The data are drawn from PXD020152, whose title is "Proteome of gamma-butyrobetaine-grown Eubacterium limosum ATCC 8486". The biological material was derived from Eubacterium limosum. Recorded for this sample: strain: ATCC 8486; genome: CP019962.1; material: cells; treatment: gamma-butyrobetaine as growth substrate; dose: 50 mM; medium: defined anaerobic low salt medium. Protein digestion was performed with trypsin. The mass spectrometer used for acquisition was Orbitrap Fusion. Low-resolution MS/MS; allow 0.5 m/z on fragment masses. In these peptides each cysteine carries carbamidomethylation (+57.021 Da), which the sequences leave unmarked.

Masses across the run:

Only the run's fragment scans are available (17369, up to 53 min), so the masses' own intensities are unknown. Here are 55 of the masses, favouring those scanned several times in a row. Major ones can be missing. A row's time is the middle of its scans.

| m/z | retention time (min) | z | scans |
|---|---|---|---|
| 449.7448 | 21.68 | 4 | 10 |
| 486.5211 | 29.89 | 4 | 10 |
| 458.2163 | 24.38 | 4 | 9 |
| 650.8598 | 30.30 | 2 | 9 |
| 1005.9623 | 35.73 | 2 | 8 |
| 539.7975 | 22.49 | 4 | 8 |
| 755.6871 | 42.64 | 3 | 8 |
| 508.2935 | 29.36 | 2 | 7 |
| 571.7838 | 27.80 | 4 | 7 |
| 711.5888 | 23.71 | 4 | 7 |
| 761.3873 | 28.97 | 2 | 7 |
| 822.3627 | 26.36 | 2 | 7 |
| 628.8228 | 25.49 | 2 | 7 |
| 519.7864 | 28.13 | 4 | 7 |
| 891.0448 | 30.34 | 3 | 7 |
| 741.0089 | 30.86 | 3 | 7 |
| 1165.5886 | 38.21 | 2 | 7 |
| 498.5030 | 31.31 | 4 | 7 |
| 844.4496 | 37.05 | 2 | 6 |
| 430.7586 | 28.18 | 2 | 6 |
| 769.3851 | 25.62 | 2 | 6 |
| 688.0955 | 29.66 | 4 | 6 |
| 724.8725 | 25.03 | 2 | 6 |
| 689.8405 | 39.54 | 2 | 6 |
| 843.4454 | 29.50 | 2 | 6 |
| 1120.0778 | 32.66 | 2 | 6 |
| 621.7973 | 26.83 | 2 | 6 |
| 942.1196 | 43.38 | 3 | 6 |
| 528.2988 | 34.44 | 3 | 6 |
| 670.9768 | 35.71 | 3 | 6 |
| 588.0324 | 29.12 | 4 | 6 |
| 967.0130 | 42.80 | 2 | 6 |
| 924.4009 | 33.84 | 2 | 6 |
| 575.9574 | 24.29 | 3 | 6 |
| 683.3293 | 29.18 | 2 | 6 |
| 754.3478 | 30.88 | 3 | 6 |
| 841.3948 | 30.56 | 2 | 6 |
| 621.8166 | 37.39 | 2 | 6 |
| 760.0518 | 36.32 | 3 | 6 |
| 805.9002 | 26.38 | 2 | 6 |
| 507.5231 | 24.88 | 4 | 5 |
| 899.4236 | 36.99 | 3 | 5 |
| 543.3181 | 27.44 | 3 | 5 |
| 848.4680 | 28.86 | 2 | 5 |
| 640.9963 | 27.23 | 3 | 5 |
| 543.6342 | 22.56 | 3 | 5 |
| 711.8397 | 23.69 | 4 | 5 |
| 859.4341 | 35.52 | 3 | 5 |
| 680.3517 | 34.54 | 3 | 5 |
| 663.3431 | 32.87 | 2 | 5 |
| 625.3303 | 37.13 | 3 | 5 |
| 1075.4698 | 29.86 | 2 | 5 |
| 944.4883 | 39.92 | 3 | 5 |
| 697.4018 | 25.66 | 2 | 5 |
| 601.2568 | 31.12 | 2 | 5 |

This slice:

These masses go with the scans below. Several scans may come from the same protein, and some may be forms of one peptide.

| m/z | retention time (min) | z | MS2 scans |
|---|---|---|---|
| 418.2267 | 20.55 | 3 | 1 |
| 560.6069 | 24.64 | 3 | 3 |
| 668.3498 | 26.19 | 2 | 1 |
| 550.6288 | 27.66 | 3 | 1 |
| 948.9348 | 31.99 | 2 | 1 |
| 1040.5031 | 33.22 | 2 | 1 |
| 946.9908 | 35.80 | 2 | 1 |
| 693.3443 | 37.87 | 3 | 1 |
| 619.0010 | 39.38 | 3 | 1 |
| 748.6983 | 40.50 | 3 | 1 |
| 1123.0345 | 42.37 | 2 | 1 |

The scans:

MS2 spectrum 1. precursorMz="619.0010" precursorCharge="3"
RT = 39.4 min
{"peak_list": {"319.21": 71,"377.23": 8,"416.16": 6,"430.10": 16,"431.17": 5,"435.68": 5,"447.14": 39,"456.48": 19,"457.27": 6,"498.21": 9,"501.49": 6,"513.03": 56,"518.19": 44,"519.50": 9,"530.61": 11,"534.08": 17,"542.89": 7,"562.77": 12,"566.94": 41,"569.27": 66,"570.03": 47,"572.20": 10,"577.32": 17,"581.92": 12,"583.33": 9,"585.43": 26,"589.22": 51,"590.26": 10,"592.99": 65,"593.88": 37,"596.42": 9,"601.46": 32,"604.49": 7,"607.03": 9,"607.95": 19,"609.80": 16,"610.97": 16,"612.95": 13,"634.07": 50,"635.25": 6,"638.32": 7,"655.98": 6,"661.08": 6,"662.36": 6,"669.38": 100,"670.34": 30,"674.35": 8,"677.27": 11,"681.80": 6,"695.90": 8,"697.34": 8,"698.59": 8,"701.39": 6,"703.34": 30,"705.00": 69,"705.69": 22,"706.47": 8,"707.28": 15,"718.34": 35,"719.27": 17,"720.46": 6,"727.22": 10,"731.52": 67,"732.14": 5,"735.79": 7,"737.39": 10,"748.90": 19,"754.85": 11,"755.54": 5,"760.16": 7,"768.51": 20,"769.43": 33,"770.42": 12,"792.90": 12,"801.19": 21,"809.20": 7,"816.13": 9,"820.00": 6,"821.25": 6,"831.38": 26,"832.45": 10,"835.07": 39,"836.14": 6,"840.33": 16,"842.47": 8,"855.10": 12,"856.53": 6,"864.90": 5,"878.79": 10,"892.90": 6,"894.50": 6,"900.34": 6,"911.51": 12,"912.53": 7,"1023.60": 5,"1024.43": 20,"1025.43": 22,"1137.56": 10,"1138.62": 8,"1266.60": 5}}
Best match: VSGDSPIIAALIEAAQN[Deamidated]GK (prob. 98%)
Ion assignments: 319.21 [y3], 447.14 [y4], 518.19 [y5], 589.22 [y6], 718.34 [y7], 831.38 [y8], 416.16 [y8²⁺], 705.69 [y14²⁺], 748.90 [y15²⁺], 835.07 [y17²⁺], 840.33 [b9], 911.51 [b10], 456.48 [b10²⁺], 1024.43 [b11], 513.03 [b11²⁺], 1137.56 [b12], 569.27 [b12²⁺], 1266.60 [b13], 634.07 [b13²⁺], 669.38 [b14²⁺], 705.00 [b15²⁺], 855.10 [b18²⁺], 572.20 [y6-NH3], 638.32 [b7-H2O], 612.95 [precursor-H2O³⁺], 590.26 [y6 iso1], 719.27 [y7 iso1], 832.45 [y8 iso1], 912.53 [b10 iso1], 1138.62 [b12 iso1]

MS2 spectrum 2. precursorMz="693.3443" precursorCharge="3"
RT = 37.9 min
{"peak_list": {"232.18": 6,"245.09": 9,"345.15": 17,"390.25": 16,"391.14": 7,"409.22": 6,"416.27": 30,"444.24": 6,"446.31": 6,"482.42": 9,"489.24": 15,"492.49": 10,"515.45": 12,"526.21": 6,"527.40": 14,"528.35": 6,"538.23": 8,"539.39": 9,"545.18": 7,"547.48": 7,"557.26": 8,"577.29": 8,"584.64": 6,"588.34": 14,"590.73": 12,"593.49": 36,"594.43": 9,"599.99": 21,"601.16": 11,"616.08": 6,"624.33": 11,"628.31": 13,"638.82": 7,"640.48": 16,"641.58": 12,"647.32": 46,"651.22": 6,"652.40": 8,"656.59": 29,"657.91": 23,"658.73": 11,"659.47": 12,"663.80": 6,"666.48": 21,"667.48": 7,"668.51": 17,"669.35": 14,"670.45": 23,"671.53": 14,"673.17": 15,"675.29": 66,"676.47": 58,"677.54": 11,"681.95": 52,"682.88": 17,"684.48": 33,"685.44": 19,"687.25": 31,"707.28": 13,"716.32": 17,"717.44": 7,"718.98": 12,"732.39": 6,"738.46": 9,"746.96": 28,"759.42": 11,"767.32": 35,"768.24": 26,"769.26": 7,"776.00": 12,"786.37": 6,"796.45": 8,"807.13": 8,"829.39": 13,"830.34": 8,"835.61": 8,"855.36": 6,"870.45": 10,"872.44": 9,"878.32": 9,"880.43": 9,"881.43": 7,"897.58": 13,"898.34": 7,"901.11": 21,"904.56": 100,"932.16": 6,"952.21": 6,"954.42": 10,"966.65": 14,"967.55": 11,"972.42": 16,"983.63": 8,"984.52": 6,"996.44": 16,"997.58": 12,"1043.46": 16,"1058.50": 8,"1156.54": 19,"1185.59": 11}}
Best match: TPTEQLAEINTITQEMMK (prob. 90%)
Ion assignments: 409.22 [y3], 538.23 [y4], 666.48 [y5], 767.32 [y6], 880.43 [y7], 557.26 [b5], 670.45 [b6], 870.45 [b8], 983.63 [b9], 492.49 [b9²⁺], 599.99 [b11²⁺], 656.59 [b12²⁺], 707.28 [b13²⁺], 835.61 [b15²⁺], 901.11 [b16²⁺], 966.65 [b17²⁺], 652.40 [b6-H2O], 647.32 [b12-H2O²⁺], 539.39 [b5-H2O or y9-H2O²⁺], 667.48 [y5 iso1], 984.52 [b9 iso1]

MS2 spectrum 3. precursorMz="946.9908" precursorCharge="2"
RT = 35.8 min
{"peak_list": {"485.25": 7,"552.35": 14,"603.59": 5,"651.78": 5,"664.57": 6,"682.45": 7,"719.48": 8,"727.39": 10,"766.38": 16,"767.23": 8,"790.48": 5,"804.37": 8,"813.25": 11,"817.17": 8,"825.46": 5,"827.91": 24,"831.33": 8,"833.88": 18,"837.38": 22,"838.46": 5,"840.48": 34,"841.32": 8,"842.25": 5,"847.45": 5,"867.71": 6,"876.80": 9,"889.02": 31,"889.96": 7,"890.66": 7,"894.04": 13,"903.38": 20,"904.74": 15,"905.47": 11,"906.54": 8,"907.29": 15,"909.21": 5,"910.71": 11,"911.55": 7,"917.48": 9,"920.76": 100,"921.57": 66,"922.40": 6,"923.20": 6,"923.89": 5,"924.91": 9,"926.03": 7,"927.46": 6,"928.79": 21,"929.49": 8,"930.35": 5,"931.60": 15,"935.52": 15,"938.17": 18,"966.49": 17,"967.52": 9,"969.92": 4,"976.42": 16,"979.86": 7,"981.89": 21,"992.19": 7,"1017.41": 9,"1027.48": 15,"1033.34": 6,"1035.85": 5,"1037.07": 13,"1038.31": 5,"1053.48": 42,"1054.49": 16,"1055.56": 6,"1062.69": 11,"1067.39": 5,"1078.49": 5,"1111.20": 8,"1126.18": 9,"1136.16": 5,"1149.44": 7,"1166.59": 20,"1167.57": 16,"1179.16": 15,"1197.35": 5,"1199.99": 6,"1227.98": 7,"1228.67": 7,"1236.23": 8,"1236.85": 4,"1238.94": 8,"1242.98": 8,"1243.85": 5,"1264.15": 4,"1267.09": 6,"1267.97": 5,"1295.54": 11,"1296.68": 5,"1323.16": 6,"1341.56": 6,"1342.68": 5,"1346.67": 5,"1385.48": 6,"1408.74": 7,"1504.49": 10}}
Best match: LIEELEISEADVYELK (prob. 99%)
Ion assignments: 552.35 [y4], 766.38 [y6], 837.38 [y7], 966.49 [y8], 1053.48 [y9], 1166.59 [y10], 1295.54 [y11], 1408.74 [y12], 833.88 [y14²⁺], 485.25 [b4], 727.39 [b6], 840.48 [b7], 927.46 [b8], 938.17 [precursor-H2O²⁺], 767.23 [y6 iso1], 838.46 [y7 iso1], 841.32 [b7 iso1], 967.52 [y8 iso1], 1054.49 [y9 iso1], 1167.57 [y10 iso1], 1296.68 [y11 iso1]

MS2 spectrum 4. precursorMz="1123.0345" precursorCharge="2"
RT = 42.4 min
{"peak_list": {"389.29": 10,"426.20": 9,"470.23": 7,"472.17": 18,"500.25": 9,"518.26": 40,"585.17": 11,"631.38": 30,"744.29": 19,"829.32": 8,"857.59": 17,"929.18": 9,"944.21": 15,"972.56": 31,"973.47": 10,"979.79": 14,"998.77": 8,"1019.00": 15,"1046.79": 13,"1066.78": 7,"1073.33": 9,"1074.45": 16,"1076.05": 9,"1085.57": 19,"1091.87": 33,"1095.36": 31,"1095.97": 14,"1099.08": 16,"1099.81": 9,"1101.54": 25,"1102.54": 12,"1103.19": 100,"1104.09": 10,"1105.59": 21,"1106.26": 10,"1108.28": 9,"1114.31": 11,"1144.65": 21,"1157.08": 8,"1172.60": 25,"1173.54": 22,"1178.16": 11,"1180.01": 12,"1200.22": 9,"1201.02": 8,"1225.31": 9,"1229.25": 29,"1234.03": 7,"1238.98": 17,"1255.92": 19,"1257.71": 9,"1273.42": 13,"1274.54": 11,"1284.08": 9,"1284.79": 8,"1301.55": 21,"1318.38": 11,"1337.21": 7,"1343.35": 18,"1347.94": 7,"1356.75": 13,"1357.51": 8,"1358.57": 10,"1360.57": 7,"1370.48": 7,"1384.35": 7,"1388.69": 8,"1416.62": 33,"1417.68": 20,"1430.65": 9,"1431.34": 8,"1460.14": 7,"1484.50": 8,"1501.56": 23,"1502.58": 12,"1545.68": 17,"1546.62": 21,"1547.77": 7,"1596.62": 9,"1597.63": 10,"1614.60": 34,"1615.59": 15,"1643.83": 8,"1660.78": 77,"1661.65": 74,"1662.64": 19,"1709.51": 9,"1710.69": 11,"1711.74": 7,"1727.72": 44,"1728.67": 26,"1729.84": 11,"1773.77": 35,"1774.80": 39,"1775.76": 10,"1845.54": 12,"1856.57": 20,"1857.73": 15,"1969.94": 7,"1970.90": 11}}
Best match: N[Deamidated]GDLAIDEDEAEDLLIEIEK (prob. 95%)
Ion assignments: 389.29 [y3], 518.26 [y4], 631.38 [y5], 744.29 [y6], 857.59 [y7], 972.56 [y8], 1101.54 [y9], 1172.60 [y10], 1301.55 [y11], 1416.62 [y12], 1545.68 [y13], 1660.78 [y14], 1773.77 [y15], 472.17 [b5], 585.17 [b6], 829.32 [b8], 944.21 [b9], 1073.33 [b10], 1273.42 [b12], 1501.56 [b14], 1614.60 [b15], 1727.72 [b16], 1969.94 [b18], 500.25 [y4-H2O], 1370.48 [b13-H2O], 1484.50 [b14-NH3], 1596.62 [b15-H2O], 1597.63 [b15-NH3], 1710.69 [b16-NH3], 1360.57 [a13], 973.47 [y8 iso1], 1102.54 [y9 iso1], 1173.54 [y10 iso1], 1274.54 [b12 iso1], 1417.68 [y12 iso1], 1502.58 [b14 iso1], 1615.59 [b15 iso1], 1661.65 [y14 iso1], 1711.74 [b16-NH3 iso1], 1728.67 [b16 iso1], 1774.80 [y15 iso1], 1970.90 [b18 iso1]

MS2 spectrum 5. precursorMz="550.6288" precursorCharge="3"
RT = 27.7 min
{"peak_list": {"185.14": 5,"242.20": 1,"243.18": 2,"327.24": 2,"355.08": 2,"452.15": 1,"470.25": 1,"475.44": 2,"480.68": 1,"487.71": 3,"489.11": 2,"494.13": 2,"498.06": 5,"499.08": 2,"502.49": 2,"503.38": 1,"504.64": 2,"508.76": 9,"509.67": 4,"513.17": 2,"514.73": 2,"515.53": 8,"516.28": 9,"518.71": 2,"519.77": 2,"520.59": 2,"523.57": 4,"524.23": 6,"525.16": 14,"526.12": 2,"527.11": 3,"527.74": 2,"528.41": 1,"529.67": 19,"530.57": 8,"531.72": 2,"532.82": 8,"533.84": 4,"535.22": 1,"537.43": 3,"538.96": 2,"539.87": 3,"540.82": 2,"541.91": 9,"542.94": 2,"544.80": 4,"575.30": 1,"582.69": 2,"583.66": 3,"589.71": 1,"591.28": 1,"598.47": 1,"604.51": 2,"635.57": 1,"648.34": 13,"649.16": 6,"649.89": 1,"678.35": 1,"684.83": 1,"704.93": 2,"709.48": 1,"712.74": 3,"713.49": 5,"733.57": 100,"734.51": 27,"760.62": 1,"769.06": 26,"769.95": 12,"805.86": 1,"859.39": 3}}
Best match: IAGLMDQVNVGYNKK (prob. 90%)
Ion assignments: 525.16 [y9²⁺], 648.34 [y11²⁺], 704.93 [y12²⁺], 733.57 [y13²⁺], 769.06 [y14²⁺], 185.14 [b2]

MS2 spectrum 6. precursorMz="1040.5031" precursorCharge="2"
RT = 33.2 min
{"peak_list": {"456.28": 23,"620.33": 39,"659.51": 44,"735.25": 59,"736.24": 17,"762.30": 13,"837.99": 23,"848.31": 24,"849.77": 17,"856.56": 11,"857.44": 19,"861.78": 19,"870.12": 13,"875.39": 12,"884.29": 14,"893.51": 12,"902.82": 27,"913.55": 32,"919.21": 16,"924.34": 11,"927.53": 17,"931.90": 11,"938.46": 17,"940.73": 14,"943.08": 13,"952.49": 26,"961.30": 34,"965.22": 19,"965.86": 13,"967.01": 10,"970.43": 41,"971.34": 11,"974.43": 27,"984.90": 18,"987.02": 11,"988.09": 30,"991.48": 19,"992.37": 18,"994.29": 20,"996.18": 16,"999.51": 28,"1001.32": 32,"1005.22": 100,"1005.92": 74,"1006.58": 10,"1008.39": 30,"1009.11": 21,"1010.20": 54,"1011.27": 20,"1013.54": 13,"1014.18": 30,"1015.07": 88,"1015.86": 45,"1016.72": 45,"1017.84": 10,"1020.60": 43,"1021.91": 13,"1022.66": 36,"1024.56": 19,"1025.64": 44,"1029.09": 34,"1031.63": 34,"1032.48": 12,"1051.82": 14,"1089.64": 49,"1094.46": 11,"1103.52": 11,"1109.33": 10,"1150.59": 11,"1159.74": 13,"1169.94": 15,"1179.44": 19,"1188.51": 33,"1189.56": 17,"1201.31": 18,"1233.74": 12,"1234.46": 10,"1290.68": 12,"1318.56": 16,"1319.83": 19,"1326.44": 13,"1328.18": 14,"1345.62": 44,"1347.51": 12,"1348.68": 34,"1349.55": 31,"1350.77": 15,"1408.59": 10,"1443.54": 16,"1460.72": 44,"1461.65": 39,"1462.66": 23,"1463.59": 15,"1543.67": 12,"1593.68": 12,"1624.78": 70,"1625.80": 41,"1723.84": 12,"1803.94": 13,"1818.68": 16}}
Best match: NNQVYLCVQLLDTQEDK (prob. 99%)
Ion assignments: 620.33 [y5], 735.25 [y6], 848.31 [y7], 961.30 [y8], 1089.64 [y9], 1188.51 [y10], 1348.68 [y11], 1461.65 [y12], 1624.78 [y13], 1723.84 [y14], 456.28 [b4], 991.48 [b8], 1345.62 [b11], 1460.72 [b12], 1818.68 [b15], 875.39 [b7-NH3], 1543.67 [b13-H2O], 974.43 [b8-NH3 or y16-H2O²⁺], 1031.63 [precursor-H2O²⁺], 736.24 [y6 iso1], 1189.56 [y10 iso1], 1349.55 [y11 iso1], 1462.66 [y12 iso1], 1625.80 [y13 iso1]

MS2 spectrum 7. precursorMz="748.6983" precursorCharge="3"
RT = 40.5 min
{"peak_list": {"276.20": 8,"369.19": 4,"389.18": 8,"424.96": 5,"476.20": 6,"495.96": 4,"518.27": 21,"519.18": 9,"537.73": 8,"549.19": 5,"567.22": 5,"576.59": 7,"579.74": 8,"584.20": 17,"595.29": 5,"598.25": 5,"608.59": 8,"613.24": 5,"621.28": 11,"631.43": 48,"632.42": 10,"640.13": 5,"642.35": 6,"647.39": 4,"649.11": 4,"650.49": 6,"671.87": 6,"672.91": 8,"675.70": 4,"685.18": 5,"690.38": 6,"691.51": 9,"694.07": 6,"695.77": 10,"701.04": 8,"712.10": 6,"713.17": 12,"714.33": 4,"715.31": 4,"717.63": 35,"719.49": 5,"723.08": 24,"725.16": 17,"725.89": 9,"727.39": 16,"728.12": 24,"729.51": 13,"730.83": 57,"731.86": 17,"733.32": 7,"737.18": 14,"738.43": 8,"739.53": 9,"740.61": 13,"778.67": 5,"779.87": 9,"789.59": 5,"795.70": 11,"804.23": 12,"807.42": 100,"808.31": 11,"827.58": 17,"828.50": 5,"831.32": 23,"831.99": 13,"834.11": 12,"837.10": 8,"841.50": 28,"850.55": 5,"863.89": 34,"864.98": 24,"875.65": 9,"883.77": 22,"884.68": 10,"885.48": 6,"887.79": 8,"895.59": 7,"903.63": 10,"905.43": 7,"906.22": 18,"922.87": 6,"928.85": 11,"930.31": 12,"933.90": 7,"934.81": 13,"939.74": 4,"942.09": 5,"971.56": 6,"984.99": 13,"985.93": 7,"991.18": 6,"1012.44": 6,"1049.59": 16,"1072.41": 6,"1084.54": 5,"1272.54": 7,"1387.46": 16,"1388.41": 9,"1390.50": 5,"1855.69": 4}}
Compared with scan 4, this peptide measures about 0.98 Da lighter. Shared peaks include that scan's y3, y4 and y5.
Best match: NGDLAIDEDEAEDLLIEIEK (prob. 90%)
Ion assignments: 276.20 [y2], 389.18 [y3], 518.27 [y4], 631.43 [y5], 831.32 [y14²⁺], 922.87 [y16²⁺], 584.20 [b6], 1072.41 [b10], 1272.54 [b12], 1387.46 [b13], 807.42 [b15²⁺], 863.89 [b16²⁺], 1855.69 [b17], 928.85 [b17²⁺], 984.99 [b18²⁺], 1049.59 [b19²⁺], 613.24 [y5-H2O], 727.39 [y6-NH3], 1084.54 [y9-NH3], 642.35 [y11-H2O²⁺], 567.22 [b6-NH3], 519.18 [y4 iso1], 632.42 [y5 iso1], 1388.41 [b13 iso1]

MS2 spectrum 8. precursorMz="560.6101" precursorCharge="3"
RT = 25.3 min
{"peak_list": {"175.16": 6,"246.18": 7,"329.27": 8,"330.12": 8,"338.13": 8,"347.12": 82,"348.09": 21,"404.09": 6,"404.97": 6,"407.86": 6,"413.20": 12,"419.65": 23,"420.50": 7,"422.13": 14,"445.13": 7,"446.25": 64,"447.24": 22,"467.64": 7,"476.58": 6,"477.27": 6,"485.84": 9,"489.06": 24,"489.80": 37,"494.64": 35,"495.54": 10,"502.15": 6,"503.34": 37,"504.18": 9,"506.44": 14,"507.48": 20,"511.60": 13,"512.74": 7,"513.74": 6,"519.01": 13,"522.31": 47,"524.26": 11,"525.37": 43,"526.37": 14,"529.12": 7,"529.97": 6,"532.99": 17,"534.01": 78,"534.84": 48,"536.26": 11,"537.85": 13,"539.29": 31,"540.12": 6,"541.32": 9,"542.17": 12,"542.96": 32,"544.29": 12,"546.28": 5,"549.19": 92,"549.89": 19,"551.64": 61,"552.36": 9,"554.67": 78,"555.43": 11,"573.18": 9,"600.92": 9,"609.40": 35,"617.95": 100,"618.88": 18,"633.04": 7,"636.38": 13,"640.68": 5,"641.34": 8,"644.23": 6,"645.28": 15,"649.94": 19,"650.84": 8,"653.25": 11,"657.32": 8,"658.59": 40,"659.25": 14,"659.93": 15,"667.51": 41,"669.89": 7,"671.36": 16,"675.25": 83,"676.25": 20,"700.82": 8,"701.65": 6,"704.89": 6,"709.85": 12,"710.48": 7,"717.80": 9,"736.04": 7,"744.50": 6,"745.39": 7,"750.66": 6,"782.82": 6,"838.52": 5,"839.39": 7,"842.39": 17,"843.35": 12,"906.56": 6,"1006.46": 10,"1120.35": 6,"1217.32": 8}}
Best match: YVHLGTGNYNDVTAR (prob. 99%)
Ion assignments: 175.16 [y1], 246.18 [y2], 347.12 [y3], 446.25 [y4], 675.25 [y6], 338.13 [y6²⁺], 838.52 [y7], 419.65 [y7²⁺], 476.58 [y8²⁺], 640.68 [y12²⁺], 506.44 [y14³⁺], 671.36 [b6], 842.39 [b8], 422.13 [b8²⁺], 503.34 [b9²⁺], 617.95 [b11²⁺], 667.51 [b12²⁺], 717.80 [b13²⁺], 330.12 [y3-NH3], 544.29 [y5-NH3], 657.32 [y6-H2O], 653.25 [b6-H2O], 554.67 [precursor-H2O³⁺], 447.24 [y4 iso1], 676.25 [y6 iso1]

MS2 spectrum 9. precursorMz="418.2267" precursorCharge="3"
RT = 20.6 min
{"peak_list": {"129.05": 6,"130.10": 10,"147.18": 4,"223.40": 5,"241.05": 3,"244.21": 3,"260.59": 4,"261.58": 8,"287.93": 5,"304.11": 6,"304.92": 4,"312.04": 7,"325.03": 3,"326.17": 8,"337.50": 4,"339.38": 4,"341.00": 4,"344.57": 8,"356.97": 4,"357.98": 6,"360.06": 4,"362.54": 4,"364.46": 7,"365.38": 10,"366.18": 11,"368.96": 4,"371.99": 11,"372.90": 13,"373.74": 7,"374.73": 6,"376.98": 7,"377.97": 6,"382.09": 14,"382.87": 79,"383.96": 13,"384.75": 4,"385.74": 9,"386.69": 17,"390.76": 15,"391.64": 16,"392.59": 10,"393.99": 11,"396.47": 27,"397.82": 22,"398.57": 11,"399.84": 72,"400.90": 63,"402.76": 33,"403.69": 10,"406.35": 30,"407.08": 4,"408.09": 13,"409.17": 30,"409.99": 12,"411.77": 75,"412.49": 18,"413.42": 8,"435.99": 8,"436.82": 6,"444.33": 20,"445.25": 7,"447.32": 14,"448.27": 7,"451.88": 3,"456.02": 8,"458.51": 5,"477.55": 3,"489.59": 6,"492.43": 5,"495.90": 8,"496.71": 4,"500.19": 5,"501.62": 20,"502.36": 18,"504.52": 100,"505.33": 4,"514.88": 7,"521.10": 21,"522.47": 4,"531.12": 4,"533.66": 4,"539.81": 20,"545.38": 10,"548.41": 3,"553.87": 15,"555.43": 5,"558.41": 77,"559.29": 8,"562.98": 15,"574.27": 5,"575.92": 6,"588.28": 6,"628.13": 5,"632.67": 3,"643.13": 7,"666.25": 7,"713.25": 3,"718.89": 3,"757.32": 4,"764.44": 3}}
Best match: HIDREIENVK (prob. 99%)
Ion assignments: 147.18 [y1], 444.33 [y7²⁺], 501.62 [y8²⁺], 558.41 [y9²⁺], 764.44 [b6], 382.87 [b6²⁺], 447.32 [b7²⁺], 504.52 [b8²⁺], 553.87 [b9²⁺], 130.10 [y1-NH3], 366.18 [b3 or y6²⁺], 412.49 [precursor-H2O³⁺]

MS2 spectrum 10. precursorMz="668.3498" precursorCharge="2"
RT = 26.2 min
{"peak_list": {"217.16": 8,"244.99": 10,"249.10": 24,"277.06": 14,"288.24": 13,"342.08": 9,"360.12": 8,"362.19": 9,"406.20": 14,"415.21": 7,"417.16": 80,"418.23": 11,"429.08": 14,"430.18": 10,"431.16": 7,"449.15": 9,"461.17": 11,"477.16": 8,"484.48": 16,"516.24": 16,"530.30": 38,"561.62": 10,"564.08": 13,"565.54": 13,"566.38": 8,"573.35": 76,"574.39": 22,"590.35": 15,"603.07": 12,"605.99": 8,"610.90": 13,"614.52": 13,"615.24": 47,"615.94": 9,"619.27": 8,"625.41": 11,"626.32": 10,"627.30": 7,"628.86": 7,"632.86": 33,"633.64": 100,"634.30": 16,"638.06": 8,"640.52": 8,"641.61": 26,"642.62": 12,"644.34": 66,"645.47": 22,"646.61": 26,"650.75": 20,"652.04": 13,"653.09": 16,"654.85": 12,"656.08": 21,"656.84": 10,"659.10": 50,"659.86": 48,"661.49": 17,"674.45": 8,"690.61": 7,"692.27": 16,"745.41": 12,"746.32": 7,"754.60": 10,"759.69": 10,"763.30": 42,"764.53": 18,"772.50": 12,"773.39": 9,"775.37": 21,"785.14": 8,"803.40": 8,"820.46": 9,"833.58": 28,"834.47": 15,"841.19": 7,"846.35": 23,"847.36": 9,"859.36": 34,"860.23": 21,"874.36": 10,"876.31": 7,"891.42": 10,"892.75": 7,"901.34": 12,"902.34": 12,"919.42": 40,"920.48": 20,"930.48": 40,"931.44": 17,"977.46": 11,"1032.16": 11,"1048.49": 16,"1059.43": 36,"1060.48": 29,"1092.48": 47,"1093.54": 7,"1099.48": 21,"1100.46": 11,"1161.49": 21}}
Best match: LYEASQAGVEIR (prob. 99%)
Ion assignments: 288.24 [y2], 417.16 [y3], 516.24 [y4], 573.35 [y5], 644.34 [y6], 772.50 [y7], 859.36 [y8], 930.48 [y9], 1059.43 [y10], 530.30 [y10²⁺], 277.06 [b2], 406.20 [b3], 477.16 [b4], 564.08 [b5], 692.27 [b6], 763.30 [b7], 919.42 [b9], 1048.49 [b10], 1161.49 [b11], 803.40 [b8-NH3], 902.34 [b9-NH3], 249.10 [a2], 449.15 [a4], 659.10 [precursor-H2O²⁺], 418.23 [y3 iso1], 574.39 [y5 iso1], 645.47 [y6 iso1], 860.23 [y8 iso1], 920.48 [b9 iso1], 931.44 [y9 iso1], 1060.48 [y10 iso1]

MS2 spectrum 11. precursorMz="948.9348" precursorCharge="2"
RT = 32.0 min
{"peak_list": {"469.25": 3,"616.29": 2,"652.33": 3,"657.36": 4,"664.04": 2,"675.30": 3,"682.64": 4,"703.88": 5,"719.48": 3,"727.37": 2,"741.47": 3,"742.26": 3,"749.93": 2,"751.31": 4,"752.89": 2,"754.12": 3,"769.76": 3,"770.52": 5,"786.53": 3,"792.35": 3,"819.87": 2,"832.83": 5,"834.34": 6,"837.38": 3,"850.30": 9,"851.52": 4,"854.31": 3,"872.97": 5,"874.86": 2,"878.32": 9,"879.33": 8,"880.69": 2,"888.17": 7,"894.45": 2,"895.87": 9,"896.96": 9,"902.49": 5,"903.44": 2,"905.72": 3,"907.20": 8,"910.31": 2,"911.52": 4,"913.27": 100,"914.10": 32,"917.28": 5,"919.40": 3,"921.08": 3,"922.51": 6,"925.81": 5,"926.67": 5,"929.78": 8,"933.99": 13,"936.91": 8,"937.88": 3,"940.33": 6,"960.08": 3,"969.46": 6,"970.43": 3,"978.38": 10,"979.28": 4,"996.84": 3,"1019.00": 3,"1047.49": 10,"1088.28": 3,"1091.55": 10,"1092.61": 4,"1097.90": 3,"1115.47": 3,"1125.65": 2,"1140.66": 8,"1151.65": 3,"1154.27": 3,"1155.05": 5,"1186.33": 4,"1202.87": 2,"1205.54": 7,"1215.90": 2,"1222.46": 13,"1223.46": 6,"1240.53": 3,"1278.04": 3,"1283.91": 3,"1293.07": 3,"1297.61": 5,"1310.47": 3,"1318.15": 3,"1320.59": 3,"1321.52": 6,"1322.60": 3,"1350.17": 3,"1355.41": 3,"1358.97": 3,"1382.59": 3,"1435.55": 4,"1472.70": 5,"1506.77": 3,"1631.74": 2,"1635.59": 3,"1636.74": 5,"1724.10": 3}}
Best match: LSCTNVMLQCLDAESR (prob. 90%)
Ion assignments: 850.30 [y7], 978.38 [y8], 1091.55 [y9], 1222.46 [y10], 1321.52 [y11], 675.30 [b6], 919.40 [b8], 1047.49 [b9], 1320.59 [b11], 1506.77 [b13], 1635.59 [b14], 1205.54 [y10-NH3], 979.28 [y8 iso1], 1092.61 [y9 iso1], 1223.46 [y10 iso1], 1322.60 [y11 iso1]

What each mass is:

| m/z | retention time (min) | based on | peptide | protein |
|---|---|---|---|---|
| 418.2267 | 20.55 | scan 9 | HIDREIENVK | ppk |
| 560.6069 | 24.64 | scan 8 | YVHLGTGNYNDVTAR | ppk |
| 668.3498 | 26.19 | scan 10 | LYEASQAGVEIR | ppk |
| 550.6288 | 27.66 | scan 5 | IAGLMDQVNVGYNKK | ppk |
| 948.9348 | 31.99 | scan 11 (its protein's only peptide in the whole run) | LSCTNVMLQCLDAESR | ECF RNA polymerase sigma factor SigW (A0A6N3GRI6) (rests on one peptide) |
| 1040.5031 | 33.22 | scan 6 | NNQVYLCVQLLDTQEDK | ppk |
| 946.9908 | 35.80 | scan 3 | LIEELEISEADVYELK | ppk |
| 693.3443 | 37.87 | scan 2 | TPTEQLAEINTITQEMMK | ppk |
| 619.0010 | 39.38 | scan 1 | VSGDSPIIAALIEAAQN[Deamidated]GK | ppk |
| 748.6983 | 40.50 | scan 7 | NGDLAIDEDEAEDLLIEIEK | ppk |
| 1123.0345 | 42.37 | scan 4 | N[Deamidated]GDLAIDEDEAEDLLIEIEK | ppk |

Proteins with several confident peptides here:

- Scans 1, 2, 3, 4, 5, 6, 7, 8, 9 and 10: 9 peptides of Polyphosphate kinase (ppk, A0AAC9QRU7). These scans cover residues 53-67, 73-90, 153-169, 240-259, 286-301, 384-402, 460-474, 525-534 and 557-568 of its 708 residues.